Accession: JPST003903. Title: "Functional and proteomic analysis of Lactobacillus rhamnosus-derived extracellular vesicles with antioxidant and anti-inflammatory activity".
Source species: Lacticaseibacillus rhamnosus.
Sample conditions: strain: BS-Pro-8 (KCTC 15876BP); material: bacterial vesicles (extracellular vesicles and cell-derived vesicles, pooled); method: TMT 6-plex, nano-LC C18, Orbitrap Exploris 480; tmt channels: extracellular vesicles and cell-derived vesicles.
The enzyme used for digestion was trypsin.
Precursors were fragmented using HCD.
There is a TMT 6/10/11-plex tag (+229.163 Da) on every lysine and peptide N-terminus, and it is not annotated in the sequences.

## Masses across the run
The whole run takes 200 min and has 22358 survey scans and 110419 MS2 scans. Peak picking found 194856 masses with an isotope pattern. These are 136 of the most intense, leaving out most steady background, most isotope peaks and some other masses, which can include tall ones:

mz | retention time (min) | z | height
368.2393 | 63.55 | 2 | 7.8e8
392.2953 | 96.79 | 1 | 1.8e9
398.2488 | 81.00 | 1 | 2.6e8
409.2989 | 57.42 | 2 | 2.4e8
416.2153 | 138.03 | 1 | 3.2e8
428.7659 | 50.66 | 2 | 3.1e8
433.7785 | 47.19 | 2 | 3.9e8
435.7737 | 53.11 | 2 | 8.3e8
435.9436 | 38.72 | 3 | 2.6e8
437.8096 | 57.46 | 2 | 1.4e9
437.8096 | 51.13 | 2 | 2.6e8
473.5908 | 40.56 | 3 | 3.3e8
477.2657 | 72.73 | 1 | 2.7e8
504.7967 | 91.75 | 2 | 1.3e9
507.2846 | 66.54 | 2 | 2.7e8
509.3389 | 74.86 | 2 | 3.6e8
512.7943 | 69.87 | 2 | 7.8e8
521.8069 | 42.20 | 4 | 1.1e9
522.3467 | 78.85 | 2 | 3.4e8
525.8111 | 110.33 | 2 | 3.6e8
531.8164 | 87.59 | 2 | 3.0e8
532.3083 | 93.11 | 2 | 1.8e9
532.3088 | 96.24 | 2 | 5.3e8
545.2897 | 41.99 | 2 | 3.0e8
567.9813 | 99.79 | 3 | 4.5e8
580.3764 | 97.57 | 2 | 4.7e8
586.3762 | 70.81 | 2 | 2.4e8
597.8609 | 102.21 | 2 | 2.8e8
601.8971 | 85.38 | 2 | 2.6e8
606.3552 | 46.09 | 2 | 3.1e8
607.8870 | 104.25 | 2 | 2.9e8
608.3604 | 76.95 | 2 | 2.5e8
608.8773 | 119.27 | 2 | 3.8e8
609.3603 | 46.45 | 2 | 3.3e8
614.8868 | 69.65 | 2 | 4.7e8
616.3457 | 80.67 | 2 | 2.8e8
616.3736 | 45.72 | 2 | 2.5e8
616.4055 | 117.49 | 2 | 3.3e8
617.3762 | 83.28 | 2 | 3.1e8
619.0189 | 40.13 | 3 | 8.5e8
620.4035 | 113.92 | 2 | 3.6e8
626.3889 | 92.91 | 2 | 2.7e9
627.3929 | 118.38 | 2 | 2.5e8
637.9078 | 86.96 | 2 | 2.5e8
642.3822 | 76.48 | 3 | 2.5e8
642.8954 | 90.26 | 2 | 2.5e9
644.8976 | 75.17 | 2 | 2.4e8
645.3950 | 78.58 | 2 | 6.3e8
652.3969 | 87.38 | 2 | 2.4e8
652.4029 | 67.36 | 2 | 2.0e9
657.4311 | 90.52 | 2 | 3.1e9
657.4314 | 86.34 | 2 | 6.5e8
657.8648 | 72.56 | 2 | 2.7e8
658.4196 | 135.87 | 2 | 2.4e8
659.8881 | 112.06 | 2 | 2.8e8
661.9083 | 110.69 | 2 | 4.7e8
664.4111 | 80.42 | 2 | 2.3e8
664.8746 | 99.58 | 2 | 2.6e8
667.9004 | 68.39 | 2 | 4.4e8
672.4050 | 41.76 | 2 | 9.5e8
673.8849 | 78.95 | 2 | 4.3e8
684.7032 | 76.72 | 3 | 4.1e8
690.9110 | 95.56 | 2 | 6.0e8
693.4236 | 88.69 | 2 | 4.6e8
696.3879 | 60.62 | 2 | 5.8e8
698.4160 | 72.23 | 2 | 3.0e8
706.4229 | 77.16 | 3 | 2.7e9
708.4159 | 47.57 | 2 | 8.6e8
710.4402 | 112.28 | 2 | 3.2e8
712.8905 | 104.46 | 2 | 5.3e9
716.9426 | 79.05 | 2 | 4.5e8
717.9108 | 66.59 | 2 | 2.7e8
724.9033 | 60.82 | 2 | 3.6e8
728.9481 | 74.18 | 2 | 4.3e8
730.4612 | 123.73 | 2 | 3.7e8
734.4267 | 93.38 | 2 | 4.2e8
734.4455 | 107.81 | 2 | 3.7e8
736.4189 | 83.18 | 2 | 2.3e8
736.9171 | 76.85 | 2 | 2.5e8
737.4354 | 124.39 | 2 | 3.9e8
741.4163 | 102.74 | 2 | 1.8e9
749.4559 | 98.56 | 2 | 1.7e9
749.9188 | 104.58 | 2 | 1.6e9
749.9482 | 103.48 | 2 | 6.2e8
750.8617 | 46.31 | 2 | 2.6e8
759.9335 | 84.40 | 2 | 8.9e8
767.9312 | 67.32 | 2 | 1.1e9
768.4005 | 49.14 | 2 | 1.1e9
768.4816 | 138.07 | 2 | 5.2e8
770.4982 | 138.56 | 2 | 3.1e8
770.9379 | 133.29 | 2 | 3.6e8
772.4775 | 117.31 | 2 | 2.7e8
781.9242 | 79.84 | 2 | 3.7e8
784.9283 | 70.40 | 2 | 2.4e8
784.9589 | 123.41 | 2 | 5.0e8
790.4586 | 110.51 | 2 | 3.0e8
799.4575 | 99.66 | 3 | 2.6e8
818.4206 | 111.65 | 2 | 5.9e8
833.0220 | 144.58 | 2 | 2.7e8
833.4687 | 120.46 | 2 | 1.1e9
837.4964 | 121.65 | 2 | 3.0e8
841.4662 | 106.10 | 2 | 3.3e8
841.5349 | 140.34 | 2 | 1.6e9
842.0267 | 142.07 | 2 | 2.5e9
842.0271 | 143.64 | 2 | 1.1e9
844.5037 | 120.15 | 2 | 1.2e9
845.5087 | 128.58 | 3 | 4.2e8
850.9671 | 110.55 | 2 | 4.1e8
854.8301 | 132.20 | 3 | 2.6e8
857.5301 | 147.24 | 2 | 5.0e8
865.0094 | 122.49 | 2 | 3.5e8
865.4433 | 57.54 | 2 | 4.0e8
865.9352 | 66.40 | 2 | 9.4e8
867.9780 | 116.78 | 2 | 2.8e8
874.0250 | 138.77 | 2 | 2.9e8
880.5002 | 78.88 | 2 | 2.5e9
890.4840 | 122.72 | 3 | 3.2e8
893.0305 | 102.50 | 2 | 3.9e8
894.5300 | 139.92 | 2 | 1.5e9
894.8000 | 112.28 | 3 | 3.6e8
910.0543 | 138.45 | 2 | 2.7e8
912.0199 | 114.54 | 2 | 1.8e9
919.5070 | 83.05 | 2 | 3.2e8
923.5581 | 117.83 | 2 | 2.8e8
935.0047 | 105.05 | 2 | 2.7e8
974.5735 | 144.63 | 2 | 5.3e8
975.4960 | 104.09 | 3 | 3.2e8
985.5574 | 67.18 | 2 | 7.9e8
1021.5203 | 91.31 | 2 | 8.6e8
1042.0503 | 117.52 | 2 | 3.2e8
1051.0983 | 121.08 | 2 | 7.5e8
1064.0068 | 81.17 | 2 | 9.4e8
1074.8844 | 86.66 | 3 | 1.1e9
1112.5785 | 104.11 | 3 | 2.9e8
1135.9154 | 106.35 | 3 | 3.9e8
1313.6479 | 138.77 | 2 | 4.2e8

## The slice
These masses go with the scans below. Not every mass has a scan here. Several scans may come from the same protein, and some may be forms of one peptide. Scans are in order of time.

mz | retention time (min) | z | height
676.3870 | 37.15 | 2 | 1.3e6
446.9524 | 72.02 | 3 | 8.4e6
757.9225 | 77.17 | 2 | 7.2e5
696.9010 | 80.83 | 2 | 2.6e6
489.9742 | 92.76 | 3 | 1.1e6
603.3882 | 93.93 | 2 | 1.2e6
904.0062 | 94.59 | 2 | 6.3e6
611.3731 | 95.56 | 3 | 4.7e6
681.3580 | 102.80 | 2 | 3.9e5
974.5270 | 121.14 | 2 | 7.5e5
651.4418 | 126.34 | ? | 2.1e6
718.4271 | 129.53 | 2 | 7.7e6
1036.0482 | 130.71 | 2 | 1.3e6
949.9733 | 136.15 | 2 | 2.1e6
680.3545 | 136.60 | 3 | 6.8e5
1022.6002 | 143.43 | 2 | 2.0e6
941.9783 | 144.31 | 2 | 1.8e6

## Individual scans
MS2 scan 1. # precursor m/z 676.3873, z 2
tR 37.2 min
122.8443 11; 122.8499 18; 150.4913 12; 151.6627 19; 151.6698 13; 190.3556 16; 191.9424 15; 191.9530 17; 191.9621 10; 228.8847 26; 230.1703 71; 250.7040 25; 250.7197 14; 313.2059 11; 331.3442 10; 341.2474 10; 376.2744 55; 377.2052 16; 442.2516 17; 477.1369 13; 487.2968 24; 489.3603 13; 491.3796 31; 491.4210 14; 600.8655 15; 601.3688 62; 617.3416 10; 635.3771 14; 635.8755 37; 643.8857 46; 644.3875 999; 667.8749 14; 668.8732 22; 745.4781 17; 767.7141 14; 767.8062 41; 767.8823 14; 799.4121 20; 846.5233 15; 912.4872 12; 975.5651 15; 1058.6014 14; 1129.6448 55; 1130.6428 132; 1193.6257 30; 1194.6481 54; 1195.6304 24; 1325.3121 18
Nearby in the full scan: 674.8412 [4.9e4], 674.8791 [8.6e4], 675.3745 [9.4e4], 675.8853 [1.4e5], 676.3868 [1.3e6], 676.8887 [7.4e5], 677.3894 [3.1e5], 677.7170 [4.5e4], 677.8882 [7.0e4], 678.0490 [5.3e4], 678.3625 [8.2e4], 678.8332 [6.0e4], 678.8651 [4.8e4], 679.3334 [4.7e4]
Best candidate: M(ox)ETQQIK
How sure: good, 90%
Protein: UPF0210 protein CYJ91_04885 (CYJ91_04885, A0AAP8J277)
Annotated peaks:
376.2744 y1
489.3603 y2
745.4781 y4
846.5233 y5
975.5651 y6
377.2052 b1
442.2516 b2-CH4SO
799.4121 b5-CH4SO
644.3875 parent-CH4SO^2
667.8749 parent-NH3^2
230.1703 cleaved tag

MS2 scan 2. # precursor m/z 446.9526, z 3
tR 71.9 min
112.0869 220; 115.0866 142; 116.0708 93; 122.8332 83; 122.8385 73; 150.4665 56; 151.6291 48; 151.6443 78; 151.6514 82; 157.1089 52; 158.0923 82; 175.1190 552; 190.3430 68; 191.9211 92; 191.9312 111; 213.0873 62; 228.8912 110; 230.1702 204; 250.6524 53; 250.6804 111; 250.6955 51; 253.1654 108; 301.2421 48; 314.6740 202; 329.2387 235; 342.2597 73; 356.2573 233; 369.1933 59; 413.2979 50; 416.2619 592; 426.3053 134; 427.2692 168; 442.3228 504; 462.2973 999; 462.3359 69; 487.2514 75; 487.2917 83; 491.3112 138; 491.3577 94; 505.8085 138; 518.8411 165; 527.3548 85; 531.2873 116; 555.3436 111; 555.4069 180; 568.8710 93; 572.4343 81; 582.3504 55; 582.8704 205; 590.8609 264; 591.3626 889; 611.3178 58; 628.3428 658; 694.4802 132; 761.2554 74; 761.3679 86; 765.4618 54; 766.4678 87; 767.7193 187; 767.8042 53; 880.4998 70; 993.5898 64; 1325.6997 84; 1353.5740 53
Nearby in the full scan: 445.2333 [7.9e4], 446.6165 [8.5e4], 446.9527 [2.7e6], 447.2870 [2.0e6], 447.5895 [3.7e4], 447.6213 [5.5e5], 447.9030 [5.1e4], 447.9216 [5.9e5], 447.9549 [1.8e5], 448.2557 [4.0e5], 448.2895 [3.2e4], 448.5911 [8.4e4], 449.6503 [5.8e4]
Best candidate: VILRPDLQR
How sure: firm, 99%
Protein: Glycosyltransferase (welG, Q58Z07)
Annotated peaks:
175.1190 y1
416.2619 y3
531.2873 y4
628.3428 y5
314.6740 y5^2
505.8085 y8^2
329.2387 b1
442.3228 b2
555.4069 b3
356.2573 b4^2
462.2973 b6^2
518.8411 b7^2
582.8704 b8^2
157.1089 y1-H2O
158.0923 y1-NH3
611.3178 y5-NH3
880.4998 y7-NH3
993.5898 y8-NH3
694.4802 b4-NH3
301.2421 a1
213.0873 internal PD
112.0869 R-NH3 immonium
230.1702 cleaved tag

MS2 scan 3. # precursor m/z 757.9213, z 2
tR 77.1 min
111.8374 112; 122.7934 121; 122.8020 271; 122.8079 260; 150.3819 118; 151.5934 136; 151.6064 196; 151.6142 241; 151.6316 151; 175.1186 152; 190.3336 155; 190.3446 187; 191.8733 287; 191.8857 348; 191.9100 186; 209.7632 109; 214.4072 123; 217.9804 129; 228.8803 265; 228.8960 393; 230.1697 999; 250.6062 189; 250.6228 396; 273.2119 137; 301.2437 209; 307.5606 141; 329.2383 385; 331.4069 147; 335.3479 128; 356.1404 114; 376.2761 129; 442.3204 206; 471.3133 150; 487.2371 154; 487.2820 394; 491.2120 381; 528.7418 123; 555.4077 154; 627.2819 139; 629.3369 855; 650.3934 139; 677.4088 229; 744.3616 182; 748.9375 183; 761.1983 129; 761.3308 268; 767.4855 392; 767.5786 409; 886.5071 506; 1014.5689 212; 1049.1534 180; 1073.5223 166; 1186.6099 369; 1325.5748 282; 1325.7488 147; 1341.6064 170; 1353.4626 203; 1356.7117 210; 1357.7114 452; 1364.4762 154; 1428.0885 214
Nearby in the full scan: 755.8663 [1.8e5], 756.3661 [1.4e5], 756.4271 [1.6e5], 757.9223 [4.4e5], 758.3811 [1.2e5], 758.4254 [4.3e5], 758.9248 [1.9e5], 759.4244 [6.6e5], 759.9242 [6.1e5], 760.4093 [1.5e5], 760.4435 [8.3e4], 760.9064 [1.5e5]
Best candidate: VLLTDDQPQTR
How sure: firm, 99%
Protein: N-acetyltransferase (BWR10_09635, A0AAP7FW79)
Annotated peaks:
175.1186 y1
629.3369 y5
744.3616 y6
1073.5223 y9
1186.6099 y10
329.2383 b1
442.3204 b2
555.4077 b3
886.5071 b6
1014.5689 b7
301.2437 a1
230.1697 cleaved tag

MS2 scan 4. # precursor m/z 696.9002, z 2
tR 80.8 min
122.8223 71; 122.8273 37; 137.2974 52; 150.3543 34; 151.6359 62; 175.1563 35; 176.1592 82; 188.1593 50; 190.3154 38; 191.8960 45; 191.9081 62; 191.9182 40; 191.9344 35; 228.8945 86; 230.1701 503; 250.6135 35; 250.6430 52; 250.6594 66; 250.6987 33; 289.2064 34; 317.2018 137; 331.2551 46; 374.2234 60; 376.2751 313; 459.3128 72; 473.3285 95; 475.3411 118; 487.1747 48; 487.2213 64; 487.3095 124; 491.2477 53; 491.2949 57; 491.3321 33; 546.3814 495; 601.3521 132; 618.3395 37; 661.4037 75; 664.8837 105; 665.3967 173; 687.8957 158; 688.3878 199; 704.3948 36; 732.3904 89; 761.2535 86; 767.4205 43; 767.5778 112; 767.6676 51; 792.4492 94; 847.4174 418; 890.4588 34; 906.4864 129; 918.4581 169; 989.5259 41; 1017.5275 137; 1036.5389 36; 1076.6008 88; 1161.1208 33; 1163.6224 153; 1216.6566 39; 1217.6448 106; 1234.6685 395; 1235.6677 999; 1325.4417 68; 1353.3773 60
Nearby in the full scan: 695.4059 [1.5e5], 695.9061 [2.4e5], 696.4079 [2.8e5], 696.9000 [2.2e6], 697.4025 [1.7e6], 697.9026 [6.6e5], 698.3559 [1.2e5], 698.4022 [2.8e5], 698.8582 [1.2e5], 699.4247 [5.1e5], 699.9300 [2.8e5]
Best candidate: SGLNMDAVK
How sure: firm, 99%
Protein: UPF0210 protein CYJ91_04885 (CYJ91_04885, A0AAP8J277)
Annotated peaks:
376.2751 y1
475.3411 y2
546.3814 y3
661.4037 y4
792.4492 y5
906.4864 y6
1076.6008 y8
317.2018 b1
374.2234 b2
487.3095 b3
601.3521 b4
732.3904 b5
847.4174 b6
918.4581 b7
1017.5275 b8
289.2064 a1
459.3128 a3
704.3948 a5
890.4588 a7
989.5259 a8
687.8957 parent-H2O^2
688.3878 parent-NH3^2
230.1701 cleaved tag

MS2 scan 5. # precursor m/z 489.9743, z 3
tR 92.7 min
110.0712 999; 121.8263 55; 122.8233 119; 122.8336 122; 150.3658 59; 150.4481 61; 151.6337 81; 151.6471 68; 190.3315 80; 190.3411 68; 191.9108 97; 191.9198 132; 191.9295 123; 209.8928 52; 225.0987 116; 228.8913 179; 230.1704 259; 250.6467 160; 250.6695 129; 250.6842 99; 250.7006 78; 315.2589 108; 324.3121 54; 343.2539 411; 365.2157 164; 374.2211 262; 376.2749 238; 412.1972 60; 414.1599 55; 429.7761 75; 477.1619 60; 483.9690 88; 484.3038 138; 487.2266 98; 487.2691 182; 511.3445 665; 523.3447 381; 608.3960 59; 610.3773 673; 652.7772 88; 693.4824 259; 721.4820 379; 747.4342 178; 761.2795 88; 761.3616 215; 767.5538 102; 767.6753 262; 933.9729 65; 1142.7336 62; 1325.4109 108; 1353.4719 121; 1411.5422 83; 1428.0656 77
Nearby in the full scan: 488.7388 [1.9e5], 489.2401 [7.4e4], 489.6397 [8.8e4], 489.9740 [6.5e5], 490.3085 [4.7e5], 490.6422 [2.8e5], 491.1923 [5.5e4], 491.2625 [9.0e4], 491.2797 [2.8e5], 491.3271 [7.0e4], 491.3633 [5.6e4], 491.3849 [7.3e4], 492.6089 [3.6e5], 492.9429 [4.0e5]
Best candidate: IPAPIHSFK
How sure: firm, 99%
Protein: UPF0210 protein CYJ91_04885 (CYJ91_04885, A0AAP8J277)
Annotated peaks:
376.2749 y1
523.3447 y2
610.3773 y3
747.4342 y4
374.2211 y4^2
343.2539 b1
511.3445 b3
608.3960 b4
721.4820 b5
429.7761 b6^2
365.2157 y4-H2O^2
315.2589 a1
693.4824 a5
483.9690 parent-H2O^3
484.3038 parent-NH3^3
225.0987 internal HS
110.0712 H immonium
230.1704 cleaved tag

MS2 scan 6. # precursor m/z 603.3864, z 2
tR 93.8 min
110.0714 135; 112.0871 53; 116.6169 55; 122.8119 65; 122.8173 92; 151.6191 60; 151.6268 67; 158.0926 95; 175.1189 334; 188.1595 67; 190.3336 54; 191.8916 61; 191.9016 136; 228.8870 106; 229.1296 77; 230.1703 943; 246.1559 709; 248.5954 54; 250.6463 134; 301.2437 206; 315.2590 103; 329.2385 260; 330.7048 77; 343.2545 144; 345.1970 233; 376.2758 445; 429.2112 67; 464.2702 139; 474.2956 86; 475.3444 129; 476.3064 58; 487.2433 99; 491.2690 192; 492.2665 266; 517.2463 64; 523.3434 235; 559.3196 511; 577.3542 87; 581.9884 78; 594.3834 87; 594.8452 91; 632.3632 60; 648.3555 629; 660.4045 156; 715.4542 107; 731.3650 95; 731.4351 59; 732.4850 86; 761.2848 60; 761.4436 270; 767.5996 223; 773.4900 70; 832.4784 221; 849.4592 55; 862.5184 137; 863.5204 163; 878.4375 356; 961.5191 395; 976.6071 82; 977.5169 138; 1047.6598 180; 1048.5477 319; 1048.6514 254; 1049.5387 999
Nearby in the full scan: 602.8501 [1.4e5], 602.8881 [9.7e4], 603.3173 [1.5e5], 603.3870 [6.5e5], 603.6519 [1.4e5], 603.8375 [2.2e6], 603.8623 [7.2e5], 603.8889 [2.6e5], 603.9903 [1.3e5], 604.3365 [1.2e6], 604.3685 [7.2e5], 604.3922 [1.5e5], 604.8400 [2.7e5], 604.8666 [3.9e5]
Best candidate: LMGTVVK
How sure: good, 90%
Protein: UPF0210 protein CYJ91_04885 (CYJ91_04885, A0AAP8J277)
Annotated peaks:
376.2758 y1
475.3444 y2
732.4850 y5
863.5204 y6
343.2545 b1
474.2956 b2
632.3632 b4
731.4351 b5
715.4542 y5-NH3
315.2590 a1
594.3834 parent-H2O^2
230.1703 cleaved tag
Another precursor seems to contribute: VFGDIAEAR [z=2] - y1 175.1189, y2 246.1559, b2 476.3064, y5 559.3196, b4 648.3555, y7 731.3650, b5 761.4436, b6 832.4784, y8 878.4375, b7 961.5191

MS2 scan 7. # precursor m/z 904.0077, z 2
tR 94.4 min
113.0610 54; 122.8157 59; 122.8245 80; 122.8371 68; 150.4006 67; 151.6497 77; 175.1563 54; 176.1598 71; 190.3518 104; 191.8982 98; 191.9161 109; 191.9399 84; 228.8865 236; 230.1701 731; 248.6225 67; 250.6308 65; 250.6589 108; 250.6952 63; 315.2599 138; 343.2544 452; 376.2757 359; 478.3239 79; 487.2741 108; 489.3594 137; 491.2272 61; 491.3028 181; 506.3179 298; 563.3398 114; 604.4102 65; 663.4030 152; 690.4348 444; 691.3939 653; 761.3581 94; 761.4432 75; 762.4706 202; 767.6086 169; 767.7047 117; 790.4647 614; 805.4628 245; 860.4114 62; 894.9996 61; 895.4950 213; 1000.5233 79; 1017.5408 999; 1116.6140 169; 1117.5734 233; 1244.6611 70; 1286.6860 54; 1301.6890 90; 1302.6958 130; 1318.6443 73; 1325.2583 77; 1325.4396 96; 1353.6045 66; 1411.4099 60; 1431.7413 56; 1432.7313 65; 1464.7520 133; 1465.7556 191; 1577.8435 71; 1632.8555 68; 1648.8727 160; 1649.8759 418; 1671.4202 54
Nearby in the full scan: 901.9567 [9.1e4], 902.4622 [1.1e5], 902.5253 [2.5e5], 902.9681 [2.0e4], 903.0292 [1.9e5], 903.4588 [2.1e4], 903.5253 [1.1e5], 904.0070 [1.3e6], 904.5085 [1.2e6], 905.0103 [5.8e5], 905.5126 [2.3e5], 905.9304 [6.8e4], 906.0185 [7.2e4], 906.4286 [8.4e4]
Best candidate: LYGQVPDDSNIK
How sure: firm, 99%
Protein: Glycosyltransferase (welG, Q58Z07)
Annotated peaks:
376.2757 y1
489.3594 y2
690.4348 y4
805.4628 y5
1017.5408 y7
1116.6140 y8
1244.6611 y9
1301.6890 y10
1464.7520 y11
343.2544 b1
506.3179 b2
563.3398 b3
691.3939 b4
790.4647 b5
1117.5734 b8
1318.6443 b10
1431.7413 b11
1000.5233 y7-NH3
315.2599 a1
478.3239 a2
663.4030 a4
762.4706 a5
894.9996 parent-H2O^2
895.4950 parent-NH3^2
230.1701 cleaved tag
1302.6958 y10 iso1
1465.7556 y11 iso1

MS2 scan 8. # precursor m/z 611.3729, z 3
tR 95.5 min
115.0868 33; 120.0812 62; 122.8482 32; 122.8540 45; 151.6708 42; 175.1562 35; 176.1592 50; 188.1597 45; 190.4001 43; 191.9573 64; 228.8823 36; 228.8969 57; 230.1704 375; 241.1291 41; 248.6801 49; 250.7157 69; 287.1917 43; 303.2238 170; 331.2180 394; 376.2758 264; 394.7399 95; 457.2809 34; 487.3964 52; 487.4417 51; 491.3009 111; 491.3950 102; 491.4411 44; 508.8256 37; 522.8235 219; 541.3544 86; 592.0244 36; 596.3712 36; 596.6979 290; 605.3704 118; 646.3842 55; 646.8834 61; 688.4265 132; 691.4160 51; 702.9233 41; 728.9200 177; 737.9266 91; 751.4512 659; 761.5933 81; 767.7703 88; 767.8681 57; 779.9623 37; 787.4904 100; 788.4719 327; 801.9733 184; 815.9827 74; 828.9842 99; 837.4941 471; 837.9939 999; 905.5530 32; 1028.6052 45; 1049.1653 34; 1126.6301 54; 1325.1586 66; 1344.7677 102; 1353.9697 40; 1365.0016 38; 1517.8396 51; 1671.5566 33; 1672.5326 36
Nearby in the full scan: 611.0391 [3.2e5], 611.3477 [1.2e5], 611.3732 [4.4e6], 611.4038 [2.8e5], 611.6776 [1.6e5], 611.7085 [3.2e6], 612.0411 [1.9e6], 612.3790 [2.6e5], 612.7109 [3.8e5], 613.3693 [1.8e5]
Best candidate: TPIFVTRPSIDK
How sure: firm, 99%
Protein: Glycosyltransferase (welG, Q58Z07)
Annotated peaks:
376.2758 y1
491.3009 y2
691.4160 y4
788.4719 y5
394.7399 y5^2
646.3842 y9^2
702.9233 y10^2
751.4512 y11^2
331.2180 b1
541.3544 b3
688.4265 b4
787.4904 b5
522.8235 b7^2
728.9200 b11^2
303.2238 a1
605.3704 parent-H2O^3
457.2809 internal PIFV
120.0812 F immonium
230.1704 cleaved tag
646.8834 y9^2 iso1

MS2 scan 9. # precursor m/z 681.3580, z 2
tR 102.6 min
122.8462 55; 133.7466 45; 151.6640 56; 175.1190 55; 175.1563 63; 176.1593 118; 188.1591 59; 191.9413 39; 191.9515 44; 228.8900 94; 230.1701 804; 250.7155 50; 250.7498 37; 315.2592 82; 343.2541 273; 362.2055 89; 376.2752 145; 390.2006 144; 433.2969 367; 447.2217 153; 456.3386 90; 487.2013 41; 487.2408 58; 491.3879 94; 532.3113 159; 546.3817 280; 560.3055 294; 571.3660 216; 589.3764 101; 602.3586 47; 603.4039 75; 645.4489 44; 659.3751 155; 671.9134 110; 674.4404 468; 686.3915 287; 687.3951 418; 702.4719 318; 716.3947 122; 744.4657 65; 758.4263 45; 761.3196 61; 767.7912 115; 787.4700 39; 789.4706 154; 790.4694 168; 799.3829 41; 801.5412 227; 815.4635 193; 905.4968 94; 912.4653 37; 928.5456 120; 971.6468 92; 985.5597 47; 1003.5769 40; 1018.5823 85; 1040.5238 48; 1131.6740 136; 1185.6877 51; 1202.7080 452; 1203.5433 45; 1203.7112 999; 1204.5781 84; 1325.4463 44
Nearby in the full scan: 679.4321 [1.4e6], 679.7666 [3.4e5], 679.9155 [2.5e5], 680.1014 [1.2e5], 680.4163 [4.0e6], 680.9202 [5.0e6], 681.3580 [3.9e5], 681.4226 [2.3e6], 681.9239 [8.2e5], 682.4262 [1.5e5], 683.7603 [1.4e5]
Best candidate: YENYLQFR
How sure: good, 90%
Protein: Small ribosomal subunit biogenesis GTPase RsgA (rsgA, A0AAP8J0X8)
Annotated peaks:
175.1190 y1
799.3829 b4
912.4653 b5
1040.5238 b6
230.1701 cleaved tag

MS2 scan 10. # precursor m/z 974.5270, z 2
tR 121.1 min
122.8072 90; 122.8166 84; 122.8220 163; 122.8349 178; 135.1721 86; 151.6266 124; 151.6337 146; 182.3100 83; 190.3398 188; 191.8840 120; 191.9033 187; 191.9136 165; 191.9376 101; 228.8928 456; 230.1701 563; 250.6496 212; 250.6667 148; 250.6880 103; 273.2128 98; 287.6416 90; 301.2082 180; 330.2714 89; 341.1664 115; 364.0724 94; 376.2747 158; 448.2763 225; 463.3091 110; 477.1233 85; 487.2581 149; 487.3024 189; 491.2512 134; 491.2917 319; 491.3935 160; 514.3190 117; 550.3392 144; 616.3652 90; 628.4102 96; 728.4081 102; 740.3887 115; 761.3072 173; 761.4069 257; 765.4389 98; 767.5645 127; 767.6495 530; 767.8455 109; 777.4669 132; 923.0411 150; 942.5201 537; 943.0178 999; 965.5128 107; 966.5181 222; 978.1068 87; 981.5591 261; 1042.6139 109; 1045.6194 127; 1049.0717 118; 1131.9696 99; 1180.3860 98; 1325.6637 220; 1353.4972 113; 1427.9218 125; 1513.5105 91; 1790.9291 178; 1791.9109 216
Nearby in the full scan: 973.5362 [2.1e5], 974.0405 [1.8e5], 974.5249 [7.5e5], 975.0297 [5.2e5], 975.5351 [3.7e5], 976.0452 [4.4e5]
Best candidate: AFYENIGFVQSSK
How sure: good, 85%
Close rivals: something unlisted [speculative, 15%]
Protein: N-acetyltransferase (BWR10_09635, A0AAP7FW79)
Annotated peaks:
376.2747 y1
463.3091 y2
550.3392 y3
777.4669 y5
981.5591 y7
491.2917 y7^2
301.2082 b1
448.2763 b2
740.3887 b4
273.2128 a1
230.1701 cleaved tag

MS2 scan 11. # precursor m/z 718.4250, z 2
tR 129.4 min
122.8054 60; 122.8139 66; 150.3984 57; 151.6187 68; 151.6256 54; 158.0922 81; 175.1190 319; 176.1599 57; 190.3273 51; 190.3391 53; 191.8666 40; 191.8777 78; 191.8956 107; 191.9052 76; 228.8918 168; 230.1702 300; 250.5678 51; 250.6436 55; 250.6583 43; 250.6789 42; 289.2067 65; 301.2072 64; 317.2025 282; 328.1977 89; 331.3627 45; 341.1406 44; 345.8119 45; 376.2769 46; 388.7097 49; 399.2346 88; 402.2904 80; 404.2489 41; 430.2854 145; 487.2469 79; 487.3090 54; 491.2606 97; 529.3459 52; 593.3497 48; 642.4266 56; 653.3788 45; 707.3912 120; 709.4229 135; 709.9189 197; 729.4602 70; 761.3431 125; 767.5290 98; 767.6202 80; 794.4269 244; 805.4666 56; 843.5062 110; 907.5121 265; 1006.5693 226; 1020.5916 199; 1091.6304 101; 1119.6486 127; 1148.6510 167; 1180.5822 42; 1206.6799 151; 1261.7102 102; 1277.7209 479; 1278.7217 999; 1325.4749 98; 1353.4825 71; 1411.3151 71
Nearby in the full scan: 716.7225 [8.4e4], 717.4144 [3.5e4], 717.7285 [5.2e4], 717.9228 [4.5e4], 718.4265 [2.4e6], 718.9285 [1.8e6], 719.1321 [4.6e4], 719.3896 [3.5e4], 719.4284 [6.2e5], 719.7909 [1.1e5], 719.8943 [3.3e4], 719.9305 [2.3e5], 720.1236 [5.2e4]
Best candidate: SIYNSLLAGIR
How sure: firm, 99%
Protein: Glycosyltransferase (welG, Q58Z07)
Annotated peaks:
175.1190 y1
529.3459 y5
642.4266 y6
729.4602 y7
843.5062 y8
1006.5693 y9
1119.6486 y10
317.2025 b1
430.2854 b2
593.3497 b3
707.3912 b4
794.4269 b5
907.5121 b6
1020.5916 b7
1091.6304 b8
1148.6510 b9
158.0922 y1-NH3
328.1977 y3-NH3
399.2346 y4-NH3
289.2067 a1
402.2904 a2
709.4229 parent-H2O^2
709.9189 parent-NH3^2
230.1702 cleaved tag

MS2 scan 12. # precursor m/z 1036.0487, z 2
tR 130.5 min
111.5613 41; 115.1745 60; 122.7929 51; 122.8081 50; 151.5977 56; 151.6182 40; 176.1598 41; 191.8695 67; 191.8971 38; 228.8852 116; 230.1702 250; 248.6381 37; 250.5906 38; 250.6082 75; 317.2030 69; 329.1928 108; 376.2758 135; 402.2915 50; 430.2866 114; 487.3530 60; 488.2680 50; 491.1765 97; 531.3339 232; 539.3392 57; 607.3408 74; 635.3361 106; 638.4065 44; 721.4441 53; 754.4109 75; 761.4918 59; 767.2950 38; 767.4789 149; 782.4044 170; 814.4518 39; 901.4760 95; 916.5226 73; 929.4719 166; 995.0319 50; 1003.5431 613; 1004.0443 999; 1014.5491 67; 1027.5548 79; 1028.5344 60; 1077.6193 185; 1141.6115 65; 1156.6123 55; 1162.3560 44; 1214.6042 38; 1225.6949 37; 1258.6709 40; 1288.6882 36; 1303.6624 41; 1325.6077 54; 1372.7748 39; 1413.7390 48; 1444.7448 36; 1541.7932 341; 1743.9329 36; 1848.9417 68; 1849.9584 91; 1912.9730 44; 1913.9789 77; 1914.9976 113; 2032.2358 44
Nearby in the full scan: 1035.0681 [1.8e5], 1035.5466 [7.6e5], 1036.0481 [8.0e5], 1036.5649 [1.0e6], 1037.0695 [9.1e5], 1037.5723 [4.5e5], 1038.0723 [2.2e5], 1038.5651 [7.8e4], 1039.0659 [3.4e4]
Best candidate: GSNFFFPSTAM(ox)VYK picked at isotope +1
How sure: good, 90%
Protein: Glycosyltransferase (welG, Q58Z07)
Annotated peaks:
376.2758 y1
539.3392 y2
638.4065 y3
1141.6115 y8
1288.6882 y9
488.2680 b3
635.3361 b4
782.4044 b5
929.4719 b6
1214.6042 b9
721.4441 y4-CH4SO
1077.6193 y8-CH4SO
607.3408 a4
754.4109 a5
901.4760 a6
1003.5431 parent-CH4SO^2
230.1702 cleaved tag
1004.0443 parent-CH4SO^2 iso1

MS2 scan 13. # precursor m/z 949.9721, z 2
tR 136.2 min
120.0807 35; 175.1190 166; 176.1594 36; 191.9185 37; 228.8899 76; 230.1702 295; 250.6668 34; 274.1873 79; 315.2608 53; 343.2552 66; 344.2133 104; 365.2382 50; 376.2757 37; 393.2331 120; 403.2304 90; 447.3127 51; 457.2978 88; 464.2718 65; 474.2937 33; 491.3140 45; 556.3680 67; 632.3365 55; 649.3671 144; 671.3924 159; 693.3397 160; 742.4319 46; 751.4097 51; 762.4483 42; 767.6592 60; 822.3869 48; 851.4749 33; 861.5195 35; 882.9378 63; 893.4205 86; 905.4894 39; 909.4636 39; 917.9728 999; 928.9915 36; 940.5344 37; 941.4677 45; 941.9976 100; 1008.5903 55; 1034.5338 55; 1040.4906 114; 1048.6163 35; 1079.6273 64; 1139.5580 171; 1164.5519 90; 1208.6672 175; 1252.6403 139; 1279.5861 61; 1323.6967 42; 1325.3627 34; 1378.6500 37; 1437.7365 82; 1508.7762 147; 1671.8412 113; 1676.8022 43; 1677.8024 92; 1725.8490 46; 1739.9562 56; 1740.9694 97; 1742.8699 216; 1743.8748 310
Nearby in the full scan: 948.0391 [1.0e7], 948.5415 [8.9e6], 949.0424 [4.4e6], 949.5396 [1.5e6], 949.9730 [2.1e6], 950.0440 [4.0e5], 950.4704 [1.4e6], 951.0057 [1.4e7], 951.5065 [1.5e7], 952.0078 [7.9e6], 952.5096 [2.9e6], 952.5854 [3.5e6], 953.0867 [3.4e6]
Best candidate: NLVDAYEM(ox)LSDEVR
How sure: firm, 99%
Protein: Glycosyltransferase (welG, Q58Z07)
Annotated peaks:
175.1190 y1
274.1873 y2
403.2304 y3
344.2133 b1
457.2978 b2
556.3680 b3
671.3924 b4
742.4319 b5
905.4894 b6
1034.5338 b7
1279.5861 y11-CH4SO
1378.6500 y12-CH4SO
1164.5519 b8-NH3
917.9728 parent-CH4SO^2
941.4677 parent-NH3^2
230.1702 cleaved tag

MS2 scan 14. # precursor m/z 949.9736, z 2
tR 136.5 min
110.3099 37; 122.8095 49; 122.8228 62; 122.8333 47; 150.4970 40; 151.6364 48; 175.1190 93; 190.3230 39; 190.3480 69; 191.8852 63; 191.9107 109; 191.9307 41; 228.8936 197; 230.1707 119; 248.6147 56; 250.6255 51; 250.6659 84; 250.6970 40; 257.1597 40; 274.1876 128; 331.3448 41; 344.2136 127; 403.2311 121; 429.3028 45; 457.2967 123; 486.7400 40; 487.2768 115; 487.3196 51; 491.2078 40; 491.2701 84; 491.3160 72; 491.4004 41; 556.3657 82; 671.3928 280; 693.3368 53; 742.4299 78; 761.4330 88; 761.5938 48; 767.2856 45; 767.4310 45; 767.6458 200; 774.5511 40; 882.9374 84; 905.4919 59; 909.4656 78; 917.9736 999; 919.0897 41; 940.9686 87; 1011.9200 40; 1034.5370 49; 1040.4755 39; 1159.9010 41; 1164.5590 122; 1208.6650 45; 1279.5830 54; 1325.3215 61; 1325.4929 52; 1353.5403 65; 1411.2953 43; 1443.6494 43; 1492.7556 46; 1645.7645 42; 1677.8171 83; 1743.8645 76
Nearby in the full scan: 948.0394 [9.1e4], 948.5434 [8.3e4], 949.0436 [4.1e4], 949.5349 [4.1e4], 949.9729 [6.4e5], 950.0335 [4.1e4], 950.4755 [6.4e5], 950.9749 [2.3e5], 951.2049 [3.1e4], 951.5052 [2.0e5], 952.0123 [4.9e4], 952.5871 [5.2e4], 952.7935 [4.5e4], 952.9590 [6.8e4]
The same precursor as scan 13 and at about the same time. The peaks in common include that scan's b3, b4, b5, b6, b7, y1, y2 and y3.
Best candidate: NLVDAYEM(ox)LSDEVR
How sure: firm, 99%
Protein: Glycosyltransferase (welG, Q58Z07)
Annotated peaks:
175.1190 y1
274.1876 y2
403.2311 y3
344.2136 b1
457.2967 b2
556.3657 b3
671.3928 b4
742.4299 b5
905.4919 b6
1034.5370 b7
257.1597 y2-NH3
1164.5590 y10-CH4SO
1279.5830 y11-CH4SO
429.3028 a2
917.9736 parent-CH4SO^2
940.9686 parent-H2O^2
230.1707 cleaved tag

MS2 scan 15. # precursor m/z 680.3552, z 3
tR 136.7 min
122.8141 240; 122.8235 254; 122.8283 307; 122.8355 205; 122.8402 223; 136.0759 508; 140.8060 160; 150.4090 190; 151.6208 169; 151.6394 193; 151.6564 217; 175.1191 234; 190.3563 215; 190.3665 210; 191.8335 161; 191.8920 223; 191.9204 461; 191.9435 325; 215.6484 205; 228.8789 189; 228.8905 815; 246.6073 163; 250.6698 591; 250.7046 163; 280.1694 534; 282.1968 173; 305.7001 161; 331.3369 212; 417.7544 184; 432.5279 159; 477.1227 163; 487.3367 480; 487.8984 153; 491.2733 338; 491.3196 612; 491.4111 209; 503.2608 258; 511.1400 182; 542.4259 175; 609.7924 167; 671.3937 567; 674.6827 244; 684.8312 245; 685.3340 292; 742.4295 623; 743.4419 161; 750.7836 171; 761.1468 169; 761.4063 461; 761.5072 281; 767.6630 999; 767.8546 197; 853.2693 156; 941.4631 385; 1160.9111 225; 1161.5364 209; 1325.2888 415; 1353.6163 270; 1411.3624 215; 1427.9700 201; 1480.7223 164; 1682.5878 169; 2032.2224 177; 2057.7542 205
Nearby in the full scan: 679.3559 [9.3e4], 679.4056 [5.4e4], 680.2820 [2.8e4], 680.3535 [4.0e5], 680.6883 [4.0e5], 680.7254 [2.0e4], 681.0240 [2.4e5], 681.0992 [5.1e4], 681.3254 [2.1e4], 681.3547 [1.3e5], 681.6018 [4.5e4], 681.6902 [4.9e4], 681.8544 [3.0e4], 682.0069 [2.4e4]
Relative to scan 14, this peptide measures about 140.11 Da heavier. The peaks in common include that scan's b4, b5 and y1.
Best candidate: NLVDAYEMLSDEVRR
How sure: fair, 70%
Close rivals: something unlisted [speculative, 30%]
Protein: Glycosyltransferase (welG, Q58Z07), if the peptide is right
Annotated peaks:
175.1191 y1
215.6484 y3^2
280.1694 y4^2
503.2608 y8^2
684.8312 y11^2
671.3937 b4
742.4295 b5
1480.7223 b11
674.6827 parent-NH3^3
136.0759 Y immonium
685.3340 y11^2 iso1

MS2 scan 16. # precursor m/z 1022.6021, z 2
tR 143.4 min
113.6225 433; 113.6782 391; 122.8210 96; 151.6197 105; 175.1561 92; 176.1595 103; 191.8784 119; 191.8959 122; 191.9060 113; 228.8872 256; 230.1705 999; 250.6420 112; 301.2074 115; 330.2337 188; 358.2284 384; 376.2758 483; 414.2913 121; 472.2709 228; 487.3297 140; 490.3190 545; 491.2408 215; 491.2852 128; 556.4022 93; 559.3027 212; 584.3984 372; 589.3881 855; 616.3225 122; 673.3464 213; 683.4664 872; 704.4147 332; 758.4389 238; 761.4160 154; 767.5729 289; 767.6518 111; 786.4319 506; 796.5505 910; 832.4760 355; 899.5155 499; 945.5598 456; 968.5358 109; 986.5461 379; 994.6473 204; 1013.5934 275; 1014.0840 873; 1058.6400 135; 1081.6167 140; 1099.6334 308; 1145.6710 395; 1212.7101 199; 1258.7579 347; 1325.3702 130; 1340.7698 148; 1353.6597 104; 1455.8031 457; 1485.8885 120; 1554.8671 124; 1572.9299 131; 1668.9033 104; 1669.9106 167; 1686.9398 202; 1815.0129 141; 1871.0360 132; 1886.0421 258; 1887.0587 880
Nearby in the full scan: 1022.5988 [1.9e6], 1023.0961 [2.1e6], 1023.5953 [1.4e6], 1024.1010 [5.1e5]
Best candidate: QNSGGILSILQDVNK
How sure: good, 90%
Protein: Glycosyltransferase (welG, Q58Z07)
Annotated peaks:
376.2758 y1
490.3190 y2
589.3881 y3
704.4147 y4
832.4760 y5
945.5598 y6
1058.6400 y7
1145.6710 y8
1258.7579 y9
1485.8885 y12
1572.9299 y13
358.2284 b1
472.2709 b2
559.3027 b3
616.3225 b4
673.3464 b5
786.4319 b6
899.5155 b7
986.5461 b8
1099.6334 b9
1212.7101 b10
1340.7698 b11
1455.8031 b12
1554.8671 b13
1668.9033 b14
968.5358 b8-H2O
1081.6167 b9-H2O
330.2337 a1
758.4389 a6
1013.5934 parent-H2O^2
1014.0840 parent-NH3^2
230.1705 cleaved tag
1669.9106 b14 iso1

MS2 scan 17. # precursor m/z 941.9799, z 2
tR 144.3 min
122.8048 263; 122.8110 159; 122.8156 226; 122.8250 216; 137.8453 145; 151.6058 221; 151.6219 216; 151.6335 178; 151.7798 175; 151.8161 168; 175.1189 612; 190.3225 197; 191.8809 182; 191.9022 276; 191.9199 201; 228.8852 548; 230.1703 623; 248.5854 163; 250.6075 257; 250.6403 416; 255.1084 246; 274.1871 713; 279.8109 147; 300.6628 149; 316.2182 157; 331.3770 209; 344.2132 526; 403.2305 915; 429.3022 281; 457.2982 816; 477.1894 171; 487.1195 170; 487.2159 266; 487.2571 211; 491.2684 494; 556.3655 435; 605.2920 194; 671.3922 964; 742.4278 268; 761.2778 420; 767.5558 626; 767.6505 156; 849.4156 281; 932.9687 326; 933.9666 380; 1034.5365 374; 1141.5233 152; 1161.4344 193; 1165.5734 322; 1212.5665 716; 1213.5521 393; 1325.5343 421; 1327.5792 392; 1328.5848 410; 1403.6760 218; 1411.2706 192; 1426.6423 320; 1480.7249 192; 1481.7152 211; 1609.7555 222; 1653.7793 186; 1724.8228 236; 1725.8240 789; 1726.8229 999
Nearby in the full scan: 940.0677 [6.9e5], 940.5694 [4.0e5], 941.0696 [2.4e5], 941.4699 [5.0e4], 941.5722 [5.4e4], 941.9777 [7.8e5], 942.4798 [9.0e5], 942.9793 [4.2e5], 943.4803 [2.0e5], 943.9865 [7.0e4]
Compared with scan 13, this peptide measures about 15.98 Da lighter. Shared peaks include that scan's b2, b3, b4, b5, b7, y1, y2 and y3.
Best candidate: NLVDAYEMLSDEVR
How sure: firm, 99%
Protein: Glycosyltransferase (welG, Q58Z07)
Annotated peaks:
175.1189 y1
274.1871 y2
403.2305 y3
605.2920 y5
849.4156 y7
1141.5233 y9
1212.5665 y10
1327.5792 y11
1426.6423 y12
344.2132 b1
457.2982 b2
556.3655 b3
671.3922 b4
742.4278 b5
1034.5365 b7
1165.5734 b8
1480.7249 b11
1609.7555 b12
316.2182 a1
429.3022 a2
932.9687 parent-H2O^2
230.1703 cleaved tag
1328.5848 y11 iso1

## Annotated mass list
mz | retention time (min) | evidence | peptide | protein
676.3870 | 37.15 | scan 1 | M(ox)ETQQIK | UPF0210 protein CYJ91_04885 (A0AAP8J277)
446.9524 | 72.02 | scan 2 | VILRPDLQR | welG
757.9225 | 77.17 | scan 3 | VLLTDDQPQTR | N-acetyltransferase (A0AAP7FW79)
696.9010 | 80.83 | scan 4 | SGLNMDAVK | UPF0210 protein CYJ91_04885 (A0AAP8J277)
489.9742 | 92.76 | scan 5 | IPAPIHSFK | UPF0210 protein CYJ91_04885 (A0AAP8J277)
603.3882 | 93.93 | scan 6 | LMGTVVK | UPF0210 protein CYJ91_04885 (A0AAP8J277)
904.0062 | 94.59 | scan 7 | LYGQVPDDSNIK | welG
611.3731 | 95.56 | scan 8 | TPIFVTRPSIDK | welG
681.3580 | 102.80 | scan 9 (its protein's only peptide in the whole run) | YENYLQFR | rsgA (rests on one peptide)
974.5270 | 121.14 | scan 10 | AFYENIGFVQSSK | N-acetyltransferase (A0AAP7FW79)
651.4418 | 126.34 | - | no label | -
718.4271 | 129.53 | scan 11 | SIYNSLLAGIR | welG
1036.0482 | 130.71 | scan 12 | GSNFFFPSTAM(ox)VYK picked at isotope +1 | welG
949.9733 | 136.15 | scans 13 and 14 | NLVDAYEM(ox)LSDEVR | welG
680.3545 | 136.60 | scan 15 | NLVDAYEMLSDEVRR (uncertain) | welG, if the peptide is right
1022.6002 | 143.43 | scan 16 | QNSGGILSILQDVNK | welG
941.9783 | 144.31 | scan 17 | NLVDAYEMLSDEVR | welG

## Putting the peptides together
- Scans 1, 4, 5 and 6: 4 peptides of UPF0210 protein CYJ91_04885 (CYJ91_04885, A0AAP8J277). These scans cover residues 1-7, 154-169 and 438-446 of its 447 residues.
- Scans 2, 7, 8, 11, 12, 13, 14, 16 and 17: 7 peptides of Glycosyltransferase (welG, Q58Z07). These scans cover residues 12-26, 54-62, 168-179, 191-204, 208-221, 238-249 and 319-329 of its 359 residues. Scan 15 may belong here too.
- Scans 3 and 10: 2 peptides of N-acetyltransferase (BWR10_09635, A0AAP7FW79). These scans cover residues 101-124 of its 135 residues.